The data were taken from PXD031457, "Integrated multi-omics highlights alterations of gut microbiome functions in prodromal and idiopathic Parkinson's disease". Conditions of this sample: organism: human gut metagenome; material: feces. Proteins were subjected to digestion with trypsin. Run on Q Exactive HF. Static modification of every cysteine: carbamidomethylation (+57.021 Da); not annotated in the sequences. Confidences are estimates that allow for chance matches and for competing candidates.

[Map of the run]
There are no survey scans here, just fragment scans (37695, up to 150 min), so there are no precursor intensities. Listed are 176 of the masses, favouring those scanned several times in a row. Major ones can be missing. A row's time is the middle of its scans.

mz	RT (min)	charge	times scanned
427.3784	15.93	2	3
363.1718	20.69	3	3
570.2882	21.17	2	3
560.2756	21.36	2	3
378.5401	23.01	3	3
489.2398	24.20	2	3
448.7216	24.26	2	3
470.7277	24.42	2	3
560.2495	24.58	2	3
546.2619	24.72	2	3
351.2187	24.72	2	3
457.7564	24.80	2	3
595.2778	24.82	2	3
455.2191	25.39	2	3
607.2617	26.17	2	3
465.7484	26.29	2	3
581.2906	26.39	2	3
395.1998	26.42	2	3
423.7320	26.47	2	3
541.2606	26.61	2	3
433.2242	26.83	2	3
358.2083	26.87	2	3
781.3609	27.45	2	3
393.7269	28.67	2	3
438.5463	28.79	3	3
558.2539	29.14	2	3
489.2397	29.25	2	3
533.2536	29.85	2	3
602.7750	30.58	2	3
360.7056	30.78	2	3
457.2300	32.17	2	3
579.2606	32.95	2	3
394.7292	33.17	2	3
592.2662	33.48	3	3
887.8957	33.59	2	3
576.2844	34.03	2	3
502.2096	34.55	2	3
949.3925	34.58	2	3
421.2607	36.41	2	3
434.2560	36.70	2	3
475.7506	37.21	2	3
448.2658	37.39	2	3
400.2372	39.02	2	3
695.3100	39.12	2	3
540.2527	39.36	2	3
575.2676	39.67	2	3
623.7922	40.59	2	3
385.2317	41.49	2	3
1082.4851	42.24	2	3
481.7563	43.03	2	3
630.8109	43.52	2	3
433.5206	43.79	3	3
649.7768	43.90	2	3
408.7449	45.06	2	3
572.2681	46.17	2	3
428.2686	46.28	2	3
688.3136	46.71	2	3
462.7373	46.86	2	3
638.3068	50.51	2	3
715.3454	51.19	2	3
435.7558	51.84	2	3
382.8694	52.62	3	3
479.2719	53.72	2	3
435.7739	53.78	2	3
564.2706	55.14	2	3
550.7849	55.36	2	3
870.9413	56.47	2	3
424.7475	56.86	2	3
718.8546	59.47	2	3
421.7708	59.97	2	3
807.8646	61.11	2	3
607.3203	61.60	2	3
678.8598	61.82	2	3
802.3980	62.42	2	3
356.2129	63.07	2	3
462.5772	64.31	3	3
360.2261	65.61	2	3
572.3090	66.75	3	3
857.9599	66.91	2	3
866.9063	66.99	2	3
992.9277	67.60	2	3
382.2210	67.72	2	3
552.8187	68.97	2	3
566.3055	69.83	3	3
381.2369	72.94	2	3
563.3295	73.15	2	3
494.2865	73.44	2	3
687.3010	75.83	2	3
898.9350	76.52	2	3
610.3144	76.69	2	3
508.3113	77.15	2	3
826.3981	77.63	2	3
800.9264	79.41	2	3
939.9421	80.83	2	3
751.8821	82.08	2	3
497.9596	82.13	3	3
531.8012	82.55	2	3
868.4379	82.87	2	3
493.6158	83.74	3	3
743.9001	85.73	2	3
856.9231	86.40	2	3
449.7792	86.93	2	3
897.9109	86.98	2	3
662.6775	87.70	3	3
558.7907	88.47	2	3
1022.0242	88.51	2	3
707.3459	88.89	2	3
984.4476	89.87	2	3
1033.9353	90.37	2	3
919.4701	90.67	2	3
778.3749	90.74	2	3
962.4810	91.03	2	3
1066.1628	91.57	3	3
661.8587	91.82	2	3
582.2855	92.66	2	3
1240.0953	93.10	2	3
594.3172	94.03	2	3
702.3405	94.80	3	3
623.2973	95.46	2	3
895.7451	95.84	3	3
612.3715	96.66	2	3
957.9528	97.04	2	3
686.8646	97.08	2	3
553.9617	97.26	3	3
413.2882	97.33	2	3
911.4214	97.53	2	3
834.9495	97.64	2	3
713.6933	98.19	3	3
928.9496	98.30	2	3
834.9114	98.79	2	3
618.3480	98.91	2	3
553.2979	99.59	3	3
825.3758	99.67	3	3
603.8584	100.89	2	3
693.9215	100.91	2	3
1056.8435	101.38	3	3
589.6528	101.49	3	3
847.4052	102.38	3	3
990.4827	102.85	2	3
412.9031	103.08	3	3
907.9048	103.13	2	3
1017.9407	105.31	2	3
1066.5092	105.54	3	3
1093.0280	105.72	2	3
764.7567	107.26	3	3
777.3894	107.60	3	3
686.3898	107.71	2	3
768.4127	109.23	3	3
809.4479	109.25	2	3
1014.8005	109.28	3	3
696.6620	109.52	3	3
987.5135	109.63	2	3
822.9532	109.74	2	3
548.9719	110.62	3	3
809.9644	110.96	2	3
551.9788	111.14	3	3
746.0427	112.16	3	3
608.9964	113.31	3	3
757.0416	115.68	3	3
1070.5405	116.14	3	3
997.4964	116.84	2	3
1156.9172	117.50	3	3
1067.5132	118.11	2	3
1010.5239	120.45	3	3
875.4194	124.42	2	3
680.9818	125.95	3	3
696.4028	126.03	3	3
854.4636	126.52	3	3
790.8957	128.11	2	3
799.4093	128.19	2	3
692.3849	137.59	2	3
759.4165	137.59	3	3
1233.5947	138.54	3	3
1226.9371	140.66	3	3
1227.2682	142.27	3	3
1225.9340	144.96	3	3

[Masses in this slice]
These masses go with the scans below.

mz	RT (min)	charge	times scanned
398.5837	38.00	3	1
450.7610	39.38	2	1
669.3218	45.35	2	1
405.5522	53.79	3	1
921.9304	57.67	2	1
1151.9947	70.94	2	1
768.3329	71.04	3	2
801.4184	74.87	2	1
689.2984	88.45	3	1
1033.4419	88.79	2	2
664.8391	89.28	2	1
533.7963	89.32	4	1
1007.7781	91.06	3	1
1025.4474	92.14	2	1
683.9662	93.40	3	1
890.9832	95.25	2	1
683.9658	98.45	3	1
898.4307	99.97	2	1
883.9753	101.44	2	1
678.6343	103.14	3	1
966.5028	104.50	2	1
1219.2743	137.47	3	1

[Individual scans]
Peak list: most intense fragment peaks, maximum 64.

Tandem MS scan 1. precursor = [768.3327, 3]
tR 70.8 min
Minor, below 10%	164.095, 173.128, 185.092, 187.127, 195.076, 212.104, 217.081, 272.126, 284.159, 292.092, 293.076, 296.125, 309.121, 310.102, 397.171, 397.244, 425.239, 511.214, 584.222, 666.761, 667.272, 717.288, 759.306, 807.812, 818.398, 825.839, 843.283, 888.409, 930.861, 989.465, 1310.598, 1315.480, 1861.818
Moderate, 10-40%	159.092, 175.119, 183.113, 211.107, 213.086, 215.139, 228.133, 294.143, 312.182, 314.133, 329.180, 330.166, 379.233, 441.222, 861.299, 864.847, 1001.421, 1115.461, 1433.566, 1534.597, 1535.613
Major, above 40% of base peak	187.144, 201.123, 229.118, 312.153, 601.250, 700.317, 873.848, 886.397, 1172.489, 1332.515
Marked peaks:
a(2): 201.123
y(4): 601.250
internal-TI-CO: 187.144
y(9): 1172.489
b(3)-H2O: 312.153
y(6): 886.397
y(14)++: 873.848
y(10): 1332.515
y(5): 700.317
b(2): 229.118
y(1): 175.119
b(3): 330.166
y(11): 1433.566
b(2)-H2O: 211.107
internal-TI: 215.139
y(7): 1001.421
y(2): 312.182
internal-PD: 213.086
internal-TIN: 329.180
y(14)-H2O++: 864.847
internal-PDT: 314.133
y(12) 13C: 1535.613
y(3): 441.222
internal-IN: 228.133
y(8): 1115.461
imm W: 159.092
y(12): 1534.597
b(4)-H2O: 425.239
internal-NP: 212.104
internal-PD-CO: 185.092
y(10)++: 666.761
y(10)-NH3: 1315.480
internal-DT: 217.081
internal-PDT-H2O: 296.125
y(15)++: 930.861
y(11)++: 717.288
y(4)-NH3: 584.222
y(12)-NH3++: 759.306
Leading candidate: EVTINPDTTCGNDWVCEHR, very high, 99%

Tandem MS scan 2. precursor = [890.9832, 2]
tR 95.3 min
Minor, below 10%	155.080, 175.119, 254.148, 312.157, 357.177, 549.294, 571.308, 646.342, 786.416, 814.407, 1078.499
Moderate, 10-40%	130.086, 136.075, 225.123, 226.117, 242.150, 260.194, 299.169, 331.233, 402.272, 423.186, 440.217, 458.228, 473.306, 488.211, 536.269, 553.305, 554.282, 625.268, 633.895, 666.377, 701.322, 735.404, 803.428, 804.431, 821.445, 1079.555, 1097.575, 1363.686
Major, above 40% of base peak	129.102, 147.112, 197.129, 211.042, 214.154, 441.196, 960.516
Marked peaks: none
Leading candidate: no reliable match

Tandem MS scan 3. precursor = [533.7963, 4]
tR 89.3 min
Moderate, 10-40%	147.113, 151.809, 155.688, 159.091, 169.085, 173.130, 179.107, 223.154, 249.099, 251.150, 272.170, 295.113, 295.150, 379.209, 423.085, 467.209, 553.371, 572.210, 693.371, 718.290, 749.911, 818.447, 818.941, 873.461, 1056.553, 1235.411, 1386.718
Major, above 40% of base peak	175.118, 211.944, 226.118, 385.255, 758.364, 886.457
Marked peaks:
y(3): 385.255
y(6): 758.364
y(1): 175.118
y(7): 886.457
internal-PQ: 226.118
y(14)++ 13C: 818.941
internal-HL: 251.150
y(13)++: 749.911
y(14)++: 818.447
internal-QHL: 379.209
b(16)++: 873.461
y(12)++: 693.371
internal-HL-CO: 223.154
y(2): 272.170
y(9): 1056.553
Leading candidate: VGIPQHLSELGIKEEDLPR as its M+2 isotope, very high, 99%

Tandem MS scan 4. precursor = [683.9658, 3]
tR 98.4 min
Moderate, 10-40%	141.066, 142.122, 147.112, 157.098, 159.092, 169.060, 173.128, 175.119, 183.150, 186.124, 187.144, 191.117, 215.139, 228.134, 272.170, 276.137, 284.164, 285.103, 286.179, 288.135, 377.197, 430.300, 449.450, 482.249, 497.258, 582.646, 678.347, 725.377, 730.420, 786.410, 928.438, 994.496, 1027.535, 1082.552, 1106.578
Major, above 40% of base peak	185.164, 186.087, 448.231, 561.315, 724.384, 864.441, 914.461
Marked peaks:
y(8)-CH4SO: 864.441
y(4): 448.231
b(2): 186.087
y(5): 561.315
y(6): 724.384
y(8): 928.438
y(1): 175.119
b(2)-NH3: 169.060
y(3): 377.197
Leading candidate: ANFQGECSEVGM(ox)YLAMAR, high, 90%

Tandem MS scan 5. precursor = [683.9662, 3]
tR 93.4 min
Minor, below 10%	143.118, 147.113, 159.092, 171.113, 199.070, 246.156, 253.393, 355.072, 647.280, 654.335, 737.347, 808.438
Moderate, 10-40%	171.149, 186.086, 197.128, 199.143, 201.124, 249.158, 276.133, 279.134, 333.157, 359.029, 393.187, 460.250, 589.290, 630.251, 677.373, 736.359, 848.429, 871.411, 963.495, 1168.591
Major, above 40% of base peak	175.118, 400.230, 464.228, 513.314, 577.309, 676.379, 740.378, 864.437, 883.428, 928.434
The same precursor as scan 4, but 5 min earlier. A modification may sit on another residue here, which would move the fragments between the two sites. Recurring here: that scan's b(2), y(1) and y(8).
Marked peaks:
y(8)-CH4SO: 864.437
y(5): 577.309
y(4): 464.228
y(6)-CH4SO: 676.379
y(6): 740.378
y(5)-CH4SO: 513.314
y(4)-CH4SO: 400.230
y(8): 928.434
y(1): 175.118
b(2): 186.086
y(7): 871.411
b(6)-NH3: 630.251
y(3): 393.187
b(3): 333.157
y(2): 246.156
b(6): 647.280
Leading candidate: ANFQGECSEVGMYLAM(ox)AR, very high, 99%

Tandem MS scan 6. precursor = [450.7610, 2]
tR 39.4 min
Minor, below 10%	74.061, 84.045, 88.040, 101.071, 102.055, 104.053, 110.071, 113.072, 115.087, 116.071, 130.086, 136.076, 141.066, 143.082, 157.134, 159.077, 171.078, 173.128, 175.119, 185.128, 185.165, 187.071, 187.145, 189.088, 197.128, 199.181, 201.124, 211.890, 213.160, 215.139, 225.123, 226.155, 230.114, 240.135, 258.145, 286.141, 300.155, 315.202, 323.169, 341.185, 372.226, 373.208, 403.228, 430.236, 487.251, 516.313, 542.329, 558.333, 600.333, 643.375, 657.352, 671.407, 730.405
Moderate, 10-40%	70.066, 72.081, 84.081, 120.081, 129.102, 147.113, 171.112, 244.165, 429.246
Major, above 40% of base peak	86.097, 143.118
Marked peaks:
imm L/I: 86.097
a(2): 143.118
y(2): 244.165
b(2): 171.112
y(1)-H2O: 129.102
imm P: 70.066
imm K-NH3: 84.081
y(5): 429.246
y(1): 147.113
imm T: 74.061
internal-TL: 215.139
internal-TL-H2O: 197.128
y(8): 730.405
y(6): 542.329
y(1)-NH3: 130.086
y(2)-H2O: 226.155
b(3): 258.145
internal-LS: 201.124
b(3)-H2O: 240.135
b(8): 657.352
internal-LS-CO: 173.128
y(4): 372.226
y(7): 643.375
y(3): 315.202
internal-ST: 189.088
b(4)-H2O: 341.185
internal-TL-CO: 187.145
internal-ST-H2O: 171.078
Leading candidate: GLSTLGGAPK, very high, 99%

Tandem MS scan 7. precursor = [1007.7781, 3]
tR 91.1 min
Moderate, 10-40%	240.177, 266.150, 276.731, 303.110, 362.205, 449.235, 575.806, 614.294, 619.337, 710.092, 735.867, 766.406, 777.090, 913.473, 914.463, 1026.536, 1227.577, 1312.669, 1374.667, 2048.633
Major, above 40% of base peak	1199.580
Marked peaks:
y(9): 913.473
y(7): 619.337
y(5): 449.235
y(4): 362.205
y(8): 766.406
y(13): 1312.669
Leading candidate: GM(ox)ASMHCSANTDKN(deam)GENTAIFFGLSGTGK as its M+1 isotope, low, 45%; else GM(ox)ASMHCSAN(deam)TDKNGENTAIFFGLSGTGK as its M+1 isotope, very low, 5%; else GM(ox)ASMHCSANTDKNGEN(deam)TAIFFGLSGTGK as its M+1 isotope, very low, 5%; else something else, low, 45%

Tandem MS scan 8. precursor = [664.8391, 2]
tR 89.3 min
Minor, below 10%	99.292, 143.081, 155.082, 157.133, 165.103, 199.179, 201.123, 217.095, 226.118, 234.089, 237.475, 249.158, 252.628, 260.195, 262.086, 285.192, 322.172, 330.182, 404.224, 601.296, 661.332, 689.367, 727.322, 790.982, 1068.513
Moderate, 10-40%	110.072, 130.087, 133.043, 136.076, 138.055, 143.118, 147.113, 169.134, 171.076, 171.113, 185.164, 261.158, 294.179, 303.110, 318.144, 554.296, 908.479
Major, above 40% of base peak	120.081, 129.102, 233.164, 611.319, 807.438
Marked peaks:
imm F: 120.081
y(7): 807.438
a(2): 233.164
y(5): 611.319
y(1)-H2O: 129.102
imm Y: 136.076
imm C(cam): 133.043
b(2): 261.158
y(4): 554.296
y(8): 908.479
y(1): 147.113
y(2): 294.179
internal-GPY: 318.144
y(1)-NH3: 130.087
y(9): 1068.513
internal-PVGPYF: 661.332
internal-CT: 262.086
y(7)++: 404.224
internal-CT-CO: 234.089
internal-GP: 155.082
Leading candidate: IFCTPVGPYFK, very high, 99%

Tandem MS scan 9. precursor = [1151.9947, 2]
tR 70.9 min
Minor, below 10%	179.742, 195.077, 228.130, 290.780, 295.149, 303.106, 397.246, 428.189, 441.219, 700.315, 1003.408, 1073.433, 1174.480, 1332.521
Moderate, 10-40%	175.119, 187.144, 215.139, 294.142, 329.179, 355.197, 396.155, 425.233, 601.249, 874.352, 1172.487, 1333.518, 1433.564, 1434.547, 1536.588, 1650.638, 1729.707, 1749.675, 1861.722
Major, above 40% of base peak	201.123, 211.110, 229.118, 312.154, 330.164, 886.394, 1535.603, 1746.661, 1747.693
Same neutral mass as scan 1, at another charge and at about the same time. Shared peaks include scan 1's y(1), y(3), y(4), y(5), y(6), y(9), y(10) and y(11).
Marked peaks:
b(3)-H2O: 312.154
y(6): 886.394
b(3): 330.164
a(2): 201.123
b(2)-H2O: 211.110
b(2): 229.118
y(1): 175.119
internal-TI-CO: 187.144
y(4): 601.249
internal-TIN: 329.179
y(9): 1172.487
b(4)-H2O: 425.233
y(11): 1433.564
internal-TI: 215.139
y(5): 700.315
y(3): 441.219
y(10): 1332.521
y(2)-NH3: 295.149
Leading candidate: EVTINPDTTCGNDWVCEHR, very high, 99%

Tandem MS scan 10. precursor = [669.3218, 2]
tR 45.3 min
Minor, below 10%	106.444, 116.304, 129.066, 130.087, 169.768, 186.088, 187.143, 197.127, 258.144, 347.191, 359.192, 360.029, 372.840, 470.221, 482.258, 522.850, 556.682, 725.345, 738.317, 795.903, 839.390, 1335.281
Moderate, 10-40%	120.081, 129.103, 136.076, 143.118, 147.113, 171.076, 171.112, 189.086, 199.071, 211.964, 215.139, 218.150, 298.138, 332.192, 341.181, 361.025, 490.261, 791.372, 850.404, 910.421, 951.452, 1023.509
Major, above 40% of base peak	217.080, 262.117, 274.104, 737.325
Marked peaks:
b(3): 274.104
y(7): 737.325
b(2): 217.080
y(9): 951.452
y(1)-H2O: 129.103
y(8): 850.404
y(1): 147.113
b(2)-H2O: 199.071
internal-LT: 215.139
a(2): 189.086
y(3): 332.192
internal-GL-CO: 143.118
internal-GL: 171.112
y(5): 490.261
y(2): 218.150
internal-LT-CO: 187.143
b(5)-H2O: 470.221
internal-LT-H2O: 197.127
y(1)-NH3: 130.087
internal-AN: 186.088
Leading candidate: TDGLTISCSANAK, very high, 99%

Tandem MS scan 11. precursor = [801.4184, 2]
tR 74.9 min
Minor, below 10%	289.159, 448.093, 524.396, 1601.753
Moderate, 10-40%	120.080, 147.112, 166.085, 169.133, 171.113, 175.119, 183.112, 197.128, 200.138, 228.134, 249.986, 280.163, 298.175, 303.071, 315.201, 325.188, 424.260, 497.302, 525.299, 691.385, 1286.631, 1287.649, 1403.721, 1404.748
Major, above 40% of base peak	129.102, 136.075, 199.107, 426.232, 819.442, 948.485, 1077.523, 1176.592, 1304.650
Marked peaks:
y(10): 1077.523
y(11): 1176.592
y(12): 1304.650
b(4): 426.232
b(2): 199.107
y(1): 175.119
b(3): 298.175
internal-PVQ: 325.188
a(2): 171.113
y(6): 691.385
internal-VQ: 228.134
internal-PV-CO: 169.133
internal-PV: 197.128
y(13): 1403.721
b(3)-H2O: 280.163
y(12)-H2O: 1286.631
a(5): 497.302
imm F: 120.080
b(5): 525.299
internal-VQ-CO: 200.138
y(2): 289.159
Leading candidate: TPVQVN(deam)EAAGFVVNR, high, 85%; else something else, very low, 15%

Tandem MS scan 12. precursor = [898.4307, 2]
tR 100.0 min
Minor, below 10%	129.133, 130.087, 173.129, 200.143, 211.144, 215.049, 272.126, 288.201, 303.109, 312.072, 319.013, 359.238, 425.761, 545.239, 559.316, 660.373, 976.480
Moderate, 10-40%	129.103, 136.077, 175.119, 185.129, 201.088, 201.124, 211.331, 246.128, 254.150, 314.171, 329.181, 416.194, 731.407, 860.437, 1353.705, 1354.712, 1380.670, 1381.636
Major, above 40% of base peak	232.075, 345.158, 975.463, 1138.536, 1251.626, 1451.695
Marked peaks:
b(2): 232.075
y(10): 1138.536
y(13): 1451.695
y(11): 1251.626
y(9): 975.463
b(3): 345.158
y(8): 860.437
y(12): 1380.670
y(1): 175.119
y(7): 731.407
internal-IAE: 314.171
imm Y: 136.077
internal-AE: 201.088
b(4): 416.194
internal-IA: 185.129
y(3): 359.238
y(6): 660.373
b(5): 545.239
y(5): 559.316
y(2): 288.201
internal-AEA: 272.126
Leading candidate: ACIAEIYDEATAEAIR, very high, 99%

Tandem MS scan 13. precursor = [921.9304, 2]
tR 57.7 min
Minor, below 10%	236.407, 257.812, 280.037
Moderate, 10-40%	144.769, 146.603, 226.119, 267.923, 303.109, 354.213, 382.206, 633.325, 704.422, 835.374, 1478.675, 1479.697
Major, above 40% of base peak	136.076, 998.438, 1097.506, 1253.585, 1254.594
Marked peaks:
y(9): 1097.506
y(8): 998.438
y(11) 13C: 1254.594
imm Y: 136.076
y(11): 1253.585
y(5): 633.325
internal-PQ: 226.119
internal-PQGV: 382.206
y(7): 835.374
Leading candidate: YSNPQGVVYSDETVER, high, 90%

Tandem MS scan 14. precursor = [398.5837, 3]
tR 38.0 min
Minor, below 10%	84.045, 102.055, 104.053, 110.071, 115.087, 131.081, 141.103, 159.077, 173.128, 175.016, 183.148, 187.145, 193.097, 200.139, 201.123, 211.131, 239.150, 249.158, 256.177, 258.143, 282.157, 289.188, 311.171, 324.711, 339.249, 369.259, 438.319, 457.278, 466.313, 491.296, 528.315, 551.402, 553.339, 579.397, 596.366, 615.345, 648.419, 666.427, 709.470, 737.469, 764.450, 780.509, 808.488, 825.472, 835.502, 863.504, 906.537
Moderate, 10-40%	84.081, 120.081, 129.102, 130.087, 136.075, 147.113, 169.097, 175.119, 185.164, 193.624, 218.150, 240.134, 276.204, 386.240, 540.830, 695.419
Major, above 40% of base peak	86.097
Marked peaks:
imm L/I: 86.097
y(4): 386.240
y(1)-H2O: 129.102
y(1): 147.113
y(2): 218.150
imm K-NH3: 84.081
internal-AAP: 240.134
y(1)-NH3: 130.087
y(11)++: 540.830
internal-AP: 169.097
y(4)++: 193.624
a(2): 185.164
y(3): 289.188
b(7): 737.469
a(7): 709.470
internal-AP-CO: 141.103
b(6)-H2O: 648.419
b(3): 369.259
b(6): 666.427
a(5): 551.402
a(4): 438.319
y(10)++: 491.296
y(5): 457.278
b(4): 466.313
y(7): 615.345
y(2)-H2O: 200.139
internal-AAPA: 311.171
b(5): 579.397
internal-VR: 256.177
y(2)-NH3: 201.123
b(6)-H2O++: 324.711
internal-SA: 159.077
internal-SA-CO: 131.081
y(6): 528.315
Leading candidate: IVRPISAAPAAK, very high, 99%

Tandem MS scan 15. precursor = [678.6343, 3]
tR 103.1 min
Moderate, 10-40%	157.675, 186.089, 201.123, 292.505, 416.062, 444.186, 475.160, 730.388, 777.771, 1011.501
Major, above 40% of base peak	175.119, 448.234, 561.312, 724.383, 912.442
Against scan 4, the neutral mass is about 15.99 Da lighter. The peaks in common include that scan's b(2), y(1), y(4), y(5) and y(6). Moved by the same mass: scan 4's y(8) to 912.442.
Marked peaks:
y(8): 912.442
y(1): 175.119
y(4): 448.234
y(5): 561.312
y(6): 724.383
y(9): 1011.501
internal-QGEC: 475.160
b(4)-NH3: 444.186
b(2): 186.089
Leading candidate: ANFQGECSEVGMYLAMAR, high, 90%

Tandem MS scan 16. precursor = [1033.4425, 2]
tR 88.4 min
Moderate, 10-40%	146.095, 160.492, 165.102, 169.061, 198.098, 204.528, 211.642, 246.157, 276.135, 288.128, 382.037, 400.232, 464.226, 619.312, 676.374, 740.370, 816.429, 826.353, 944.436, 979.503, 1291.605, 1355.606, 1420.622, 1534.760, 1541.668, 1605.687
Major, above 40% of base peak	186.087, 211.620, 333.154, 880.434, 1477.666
Relative to scan 5, this peptide measures about 15.99 Da heavier. The peaks in common include scan 5's b(2), b(3), y(2), y(4) and y(6). Shifted by that mass: scan 5's y(8) to 944.436.
Marked peaks:
b(2): 186.087
y(8)-CH4SO: 880.434
b(3): 333.154
y(4): 464.226
y(8): 944.436
y(14)-CH4SO: 1541.668
y(12)-CH4SO: 1355.606
b(2)-NH3: 169.061
y(6)-CH4SO: 676.374
y(4)-CH4SO: 400.232
y(14): 1605.687
y(6): 740.370
y(9)-CH4SO: 979.503
y(2): 246.157
Leading candidate: ANFQGECSEVGM(ox)YLAM(ox)AR, high, 90%

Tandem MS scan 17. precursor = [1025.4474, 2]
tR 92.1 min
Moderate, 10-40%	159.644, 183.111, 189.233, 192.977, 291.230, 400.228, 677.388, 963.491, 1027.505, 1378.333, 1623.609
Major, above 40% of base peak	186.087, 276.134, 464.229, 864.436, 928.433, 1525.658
Same neutral mass as scan 5, at another charge. Shared peaks include that scan's b(2), y(4) and y(8).
Marked peaks:
b(2): 186.087
y(8)-CH4SO: 864.436
y(8): 928.433
y(4): 464.229
y(9): 1027.505
y(4)-CH4SO: 400.228
Leading candidate: ANFQGECSEVGMYLAM(ox)AR, low, 55%; else something else, low, 45%

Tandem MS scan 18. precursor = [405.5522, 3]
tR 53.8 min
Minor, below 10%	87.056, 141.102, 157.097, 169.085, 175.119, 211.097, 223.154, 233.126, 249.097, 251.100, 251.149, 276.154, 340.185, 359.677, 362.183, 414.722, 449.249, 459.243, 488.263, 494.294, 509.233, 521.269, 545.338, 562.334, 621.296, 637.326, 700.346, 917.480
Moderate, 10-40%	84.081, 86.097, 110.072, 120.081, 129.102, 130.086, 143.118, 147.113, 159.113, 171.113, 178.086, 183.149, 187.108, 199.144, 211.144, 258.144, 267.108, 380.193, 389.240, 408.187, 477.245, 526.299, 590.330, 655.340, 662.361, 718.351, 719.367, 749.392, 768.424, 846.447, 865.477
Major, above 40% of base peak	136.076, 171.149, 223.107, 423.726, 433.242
Marked peaks:
imm Y: 136.076
y(7)++: 433.242
imm L/I: 86.097
y(1): 147.113
y(7): 865.477
a(2): 159.113
y(5): 655.340
imm K-NH3: 84.081
y(1)-H2O: 129.102
internal-IEH: 380.193
internal-PIEH: 477.245
y(1)-NH3: 130.086
y(6): 768.424
internal-PIEHI: 590.330
y(4): 526.299
imm H: 110.072
internal-PIEHIE: 719.367
b(2): 187.108
y(2)-H2O: 258.144
y(3): 389.240
y(2): 276.154
internal-IEH-H2O: 362.183
y(5)-H2O: 637.326
internal-PIE: 340.185
internal-EHIE: 509.233
Leading candidate: VSYPIEHIEK, very high, 99%

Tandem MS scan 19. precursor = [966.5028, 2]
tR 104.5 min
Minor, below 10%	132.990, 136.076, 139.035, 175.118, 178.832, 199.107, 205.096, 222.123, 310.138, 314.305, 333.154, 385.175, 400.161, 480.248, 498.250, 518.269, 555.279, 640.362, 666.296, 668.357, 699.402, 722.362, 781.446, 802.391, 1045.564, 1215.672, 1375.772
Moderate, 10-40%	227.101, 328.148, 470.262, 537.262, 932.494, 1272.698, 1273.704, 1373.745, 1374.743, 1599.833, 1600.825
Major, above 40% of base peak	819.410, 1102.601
Marked peaks:
y(8): 819.410
y(11): 1102.601
y(9): 932.494
y(16) 13C: 1600.825
y(14) 13C: 1374.743
y(13) 13C: 1273.704
y(13): 1272.698
y(14): 1373.745
y(16): 1599.833
internal-PET: 328.148
internal-PE: 227.101
y(8)-NH3: 802.391
y(12): 1215.672
internal-PE-CO: 199.107
y(10): 1045.564
internal-PETGL: 498.250
internal-PET-H2O: 310.138
b(2): 205.096
b(3): 333.154
y(5): 518.269
y(1): 175.118
y(7): 722.362
Leading candidate: FGQPETGLGIIPGFGGTQR, very high, 99%

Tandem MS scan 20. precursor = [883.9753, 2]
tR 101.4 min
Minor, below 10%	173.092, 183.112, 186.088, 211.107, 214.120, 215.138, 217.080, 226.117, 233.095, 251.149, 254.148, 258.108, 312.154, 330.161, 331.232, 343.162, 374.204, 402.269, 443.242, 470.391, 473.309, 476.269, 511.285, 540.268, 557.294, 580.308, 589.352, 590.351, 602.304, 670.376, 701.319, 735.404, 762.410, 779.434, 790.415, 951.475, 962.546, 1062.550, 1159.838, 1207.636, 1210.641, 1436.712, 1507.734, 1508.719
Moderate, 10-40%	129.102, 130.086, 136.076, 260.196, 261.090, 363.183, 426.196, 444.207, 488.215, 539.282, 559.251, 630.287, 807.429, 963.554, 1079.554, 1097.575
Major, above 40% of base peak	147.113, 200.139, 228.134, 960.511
Marked peaks:
y(9): 960.511
a(2): 200.139
b(2): 228.134
y(1): 147.113
b(4): 444.207
y(1)-H2O: 129.102
y(10): 1097.575
y(2): 260.196
y(1)-NH3: 130.086
b(7): 807.429
internal-PQFDAA: 630.287
b(5)-H2O: 539.282
b(4)-H2O: 426.196
y(10)-H2O: 1079.554
internal-PQFDA: 559.251
internal-PQFD: 488.215
b(6): 670.376
y(5): 473.309
y(3): 331.232
b(14): 1507.734
internal-DT: 217.080
b(5): 557.294
b(3): 343.162
internal-LH: 251.149
b(13): 1436.712
b(5)-NH3: 540.268
y(11): 1210.641
y(4): 402.269
y(7): 735.404
internal-AAA: 214.120
internal-PQ: 226.117
b(2)-NH3: 211.107
b(7)-NH3: 790.415
a(7): 779.434
internal-DAA: 258.108
internal-TL: 215.138
Leading candidate: NLDTLLHPQFDAAALK, very high, 99%

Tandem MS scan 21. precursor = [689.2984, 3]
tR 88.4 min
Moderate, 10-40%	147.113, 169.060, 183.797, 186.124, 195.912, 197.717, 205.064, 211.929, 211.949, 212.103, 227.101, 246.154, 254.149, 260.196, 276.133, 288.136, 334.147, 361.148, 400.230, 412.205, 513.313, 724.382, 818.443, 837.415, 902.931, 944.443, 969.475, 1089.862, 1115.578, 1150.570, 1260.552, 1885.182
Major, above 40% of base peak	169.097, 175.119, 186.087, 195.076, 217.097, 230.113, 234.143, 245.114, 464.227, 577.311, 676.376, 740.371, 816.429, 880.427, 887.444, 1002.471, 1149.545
The same neutral mass as scan 16, at another charge and at about the same time. The peaks in common include that scan's b(2), y(2), y(4), y(6) and y(8).
Marked peaks:
y(6)-CH4SO: 676.376
y(5): 577.311
y(8)-CH4SO: 880.427
b(2): 186.087
y(6): 740.371
y(4): 464.227
y(1): 175.119
y(5)-CH4SO: 513.313
b(2)-NH3: 169.060
y(4)-CH4SO: 400.230
y(2): 246.154
y(8): 944.443
Leading candidate: ANFQGECSEVGM(ox)YLAM(ox)AR, high, 90%

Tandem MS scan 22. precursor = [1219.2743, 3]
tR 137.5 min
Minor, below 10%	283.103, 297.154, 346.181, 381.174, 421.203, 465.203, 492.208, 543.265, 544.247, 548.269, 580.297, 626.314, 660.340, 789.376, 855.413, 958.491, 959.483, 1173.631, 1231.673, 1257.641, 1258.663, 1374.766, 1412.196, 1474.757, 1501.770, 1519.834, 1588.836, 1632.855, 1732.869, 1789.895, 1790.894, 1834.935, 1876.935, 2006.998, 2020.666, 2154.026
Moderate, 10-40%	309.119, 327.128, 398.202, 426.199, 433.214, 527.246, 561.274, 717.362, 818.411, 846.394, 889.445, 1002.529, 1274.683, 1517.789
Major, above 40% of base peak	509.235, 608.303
Marked peaks: none
Leading candidate: none found

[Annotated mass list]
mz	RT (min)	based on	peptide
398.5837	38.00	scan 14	IVRPISAAPAAK
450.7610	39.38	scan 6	GLSTLGGAPK
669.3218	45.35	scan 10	TDGLTISCSANAK
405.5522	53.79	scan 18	VSYPIEHIEK
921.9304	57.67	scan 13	YSNPQGVVYSDETVER
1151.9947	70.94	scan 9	EVTINPDTTCGNDWVCEHR
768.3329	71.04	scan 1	EVTINPDTTCGNDWVCEHR
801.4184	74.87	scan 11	TPVQVN(deam)EAAGFVVNR
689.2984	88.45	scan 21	ANFQGECSEVGM(ox)YLAM(ox)AR
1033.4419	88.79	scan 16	ANFQGECSEVGM(ox)YLAM(ox)AR
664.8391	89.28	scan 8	IFCTPVGPYFK
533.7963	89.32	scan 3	VGIPQHLSELGIKEEDLPR as its M+2 isotope
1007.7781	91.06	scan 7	GM(ox)ASMHCSANTDKN(deam)GENTAIFFGLSGTGK as its M+1 isotope (only a guess)
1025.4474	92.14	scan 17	ANFQGECSEVGMYLAM(ox)AR (uncertain)
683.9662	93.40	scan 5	ANFQGECSEVGMYLAM(ox)AR
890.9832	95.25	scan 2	unknown
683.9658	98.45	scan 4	ANFQGECSEVGM(ox)YLAMAR
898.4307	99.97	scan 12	ACIAEIYDEATAEAIR
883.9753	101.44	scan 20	NLDTLLHPQFDAAALK
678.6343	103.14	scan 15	ANFQGECSEVGMYLAMAR
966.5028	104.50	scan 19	FGQPETGLGIIPGFGGTQR
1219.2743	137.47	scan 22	unknown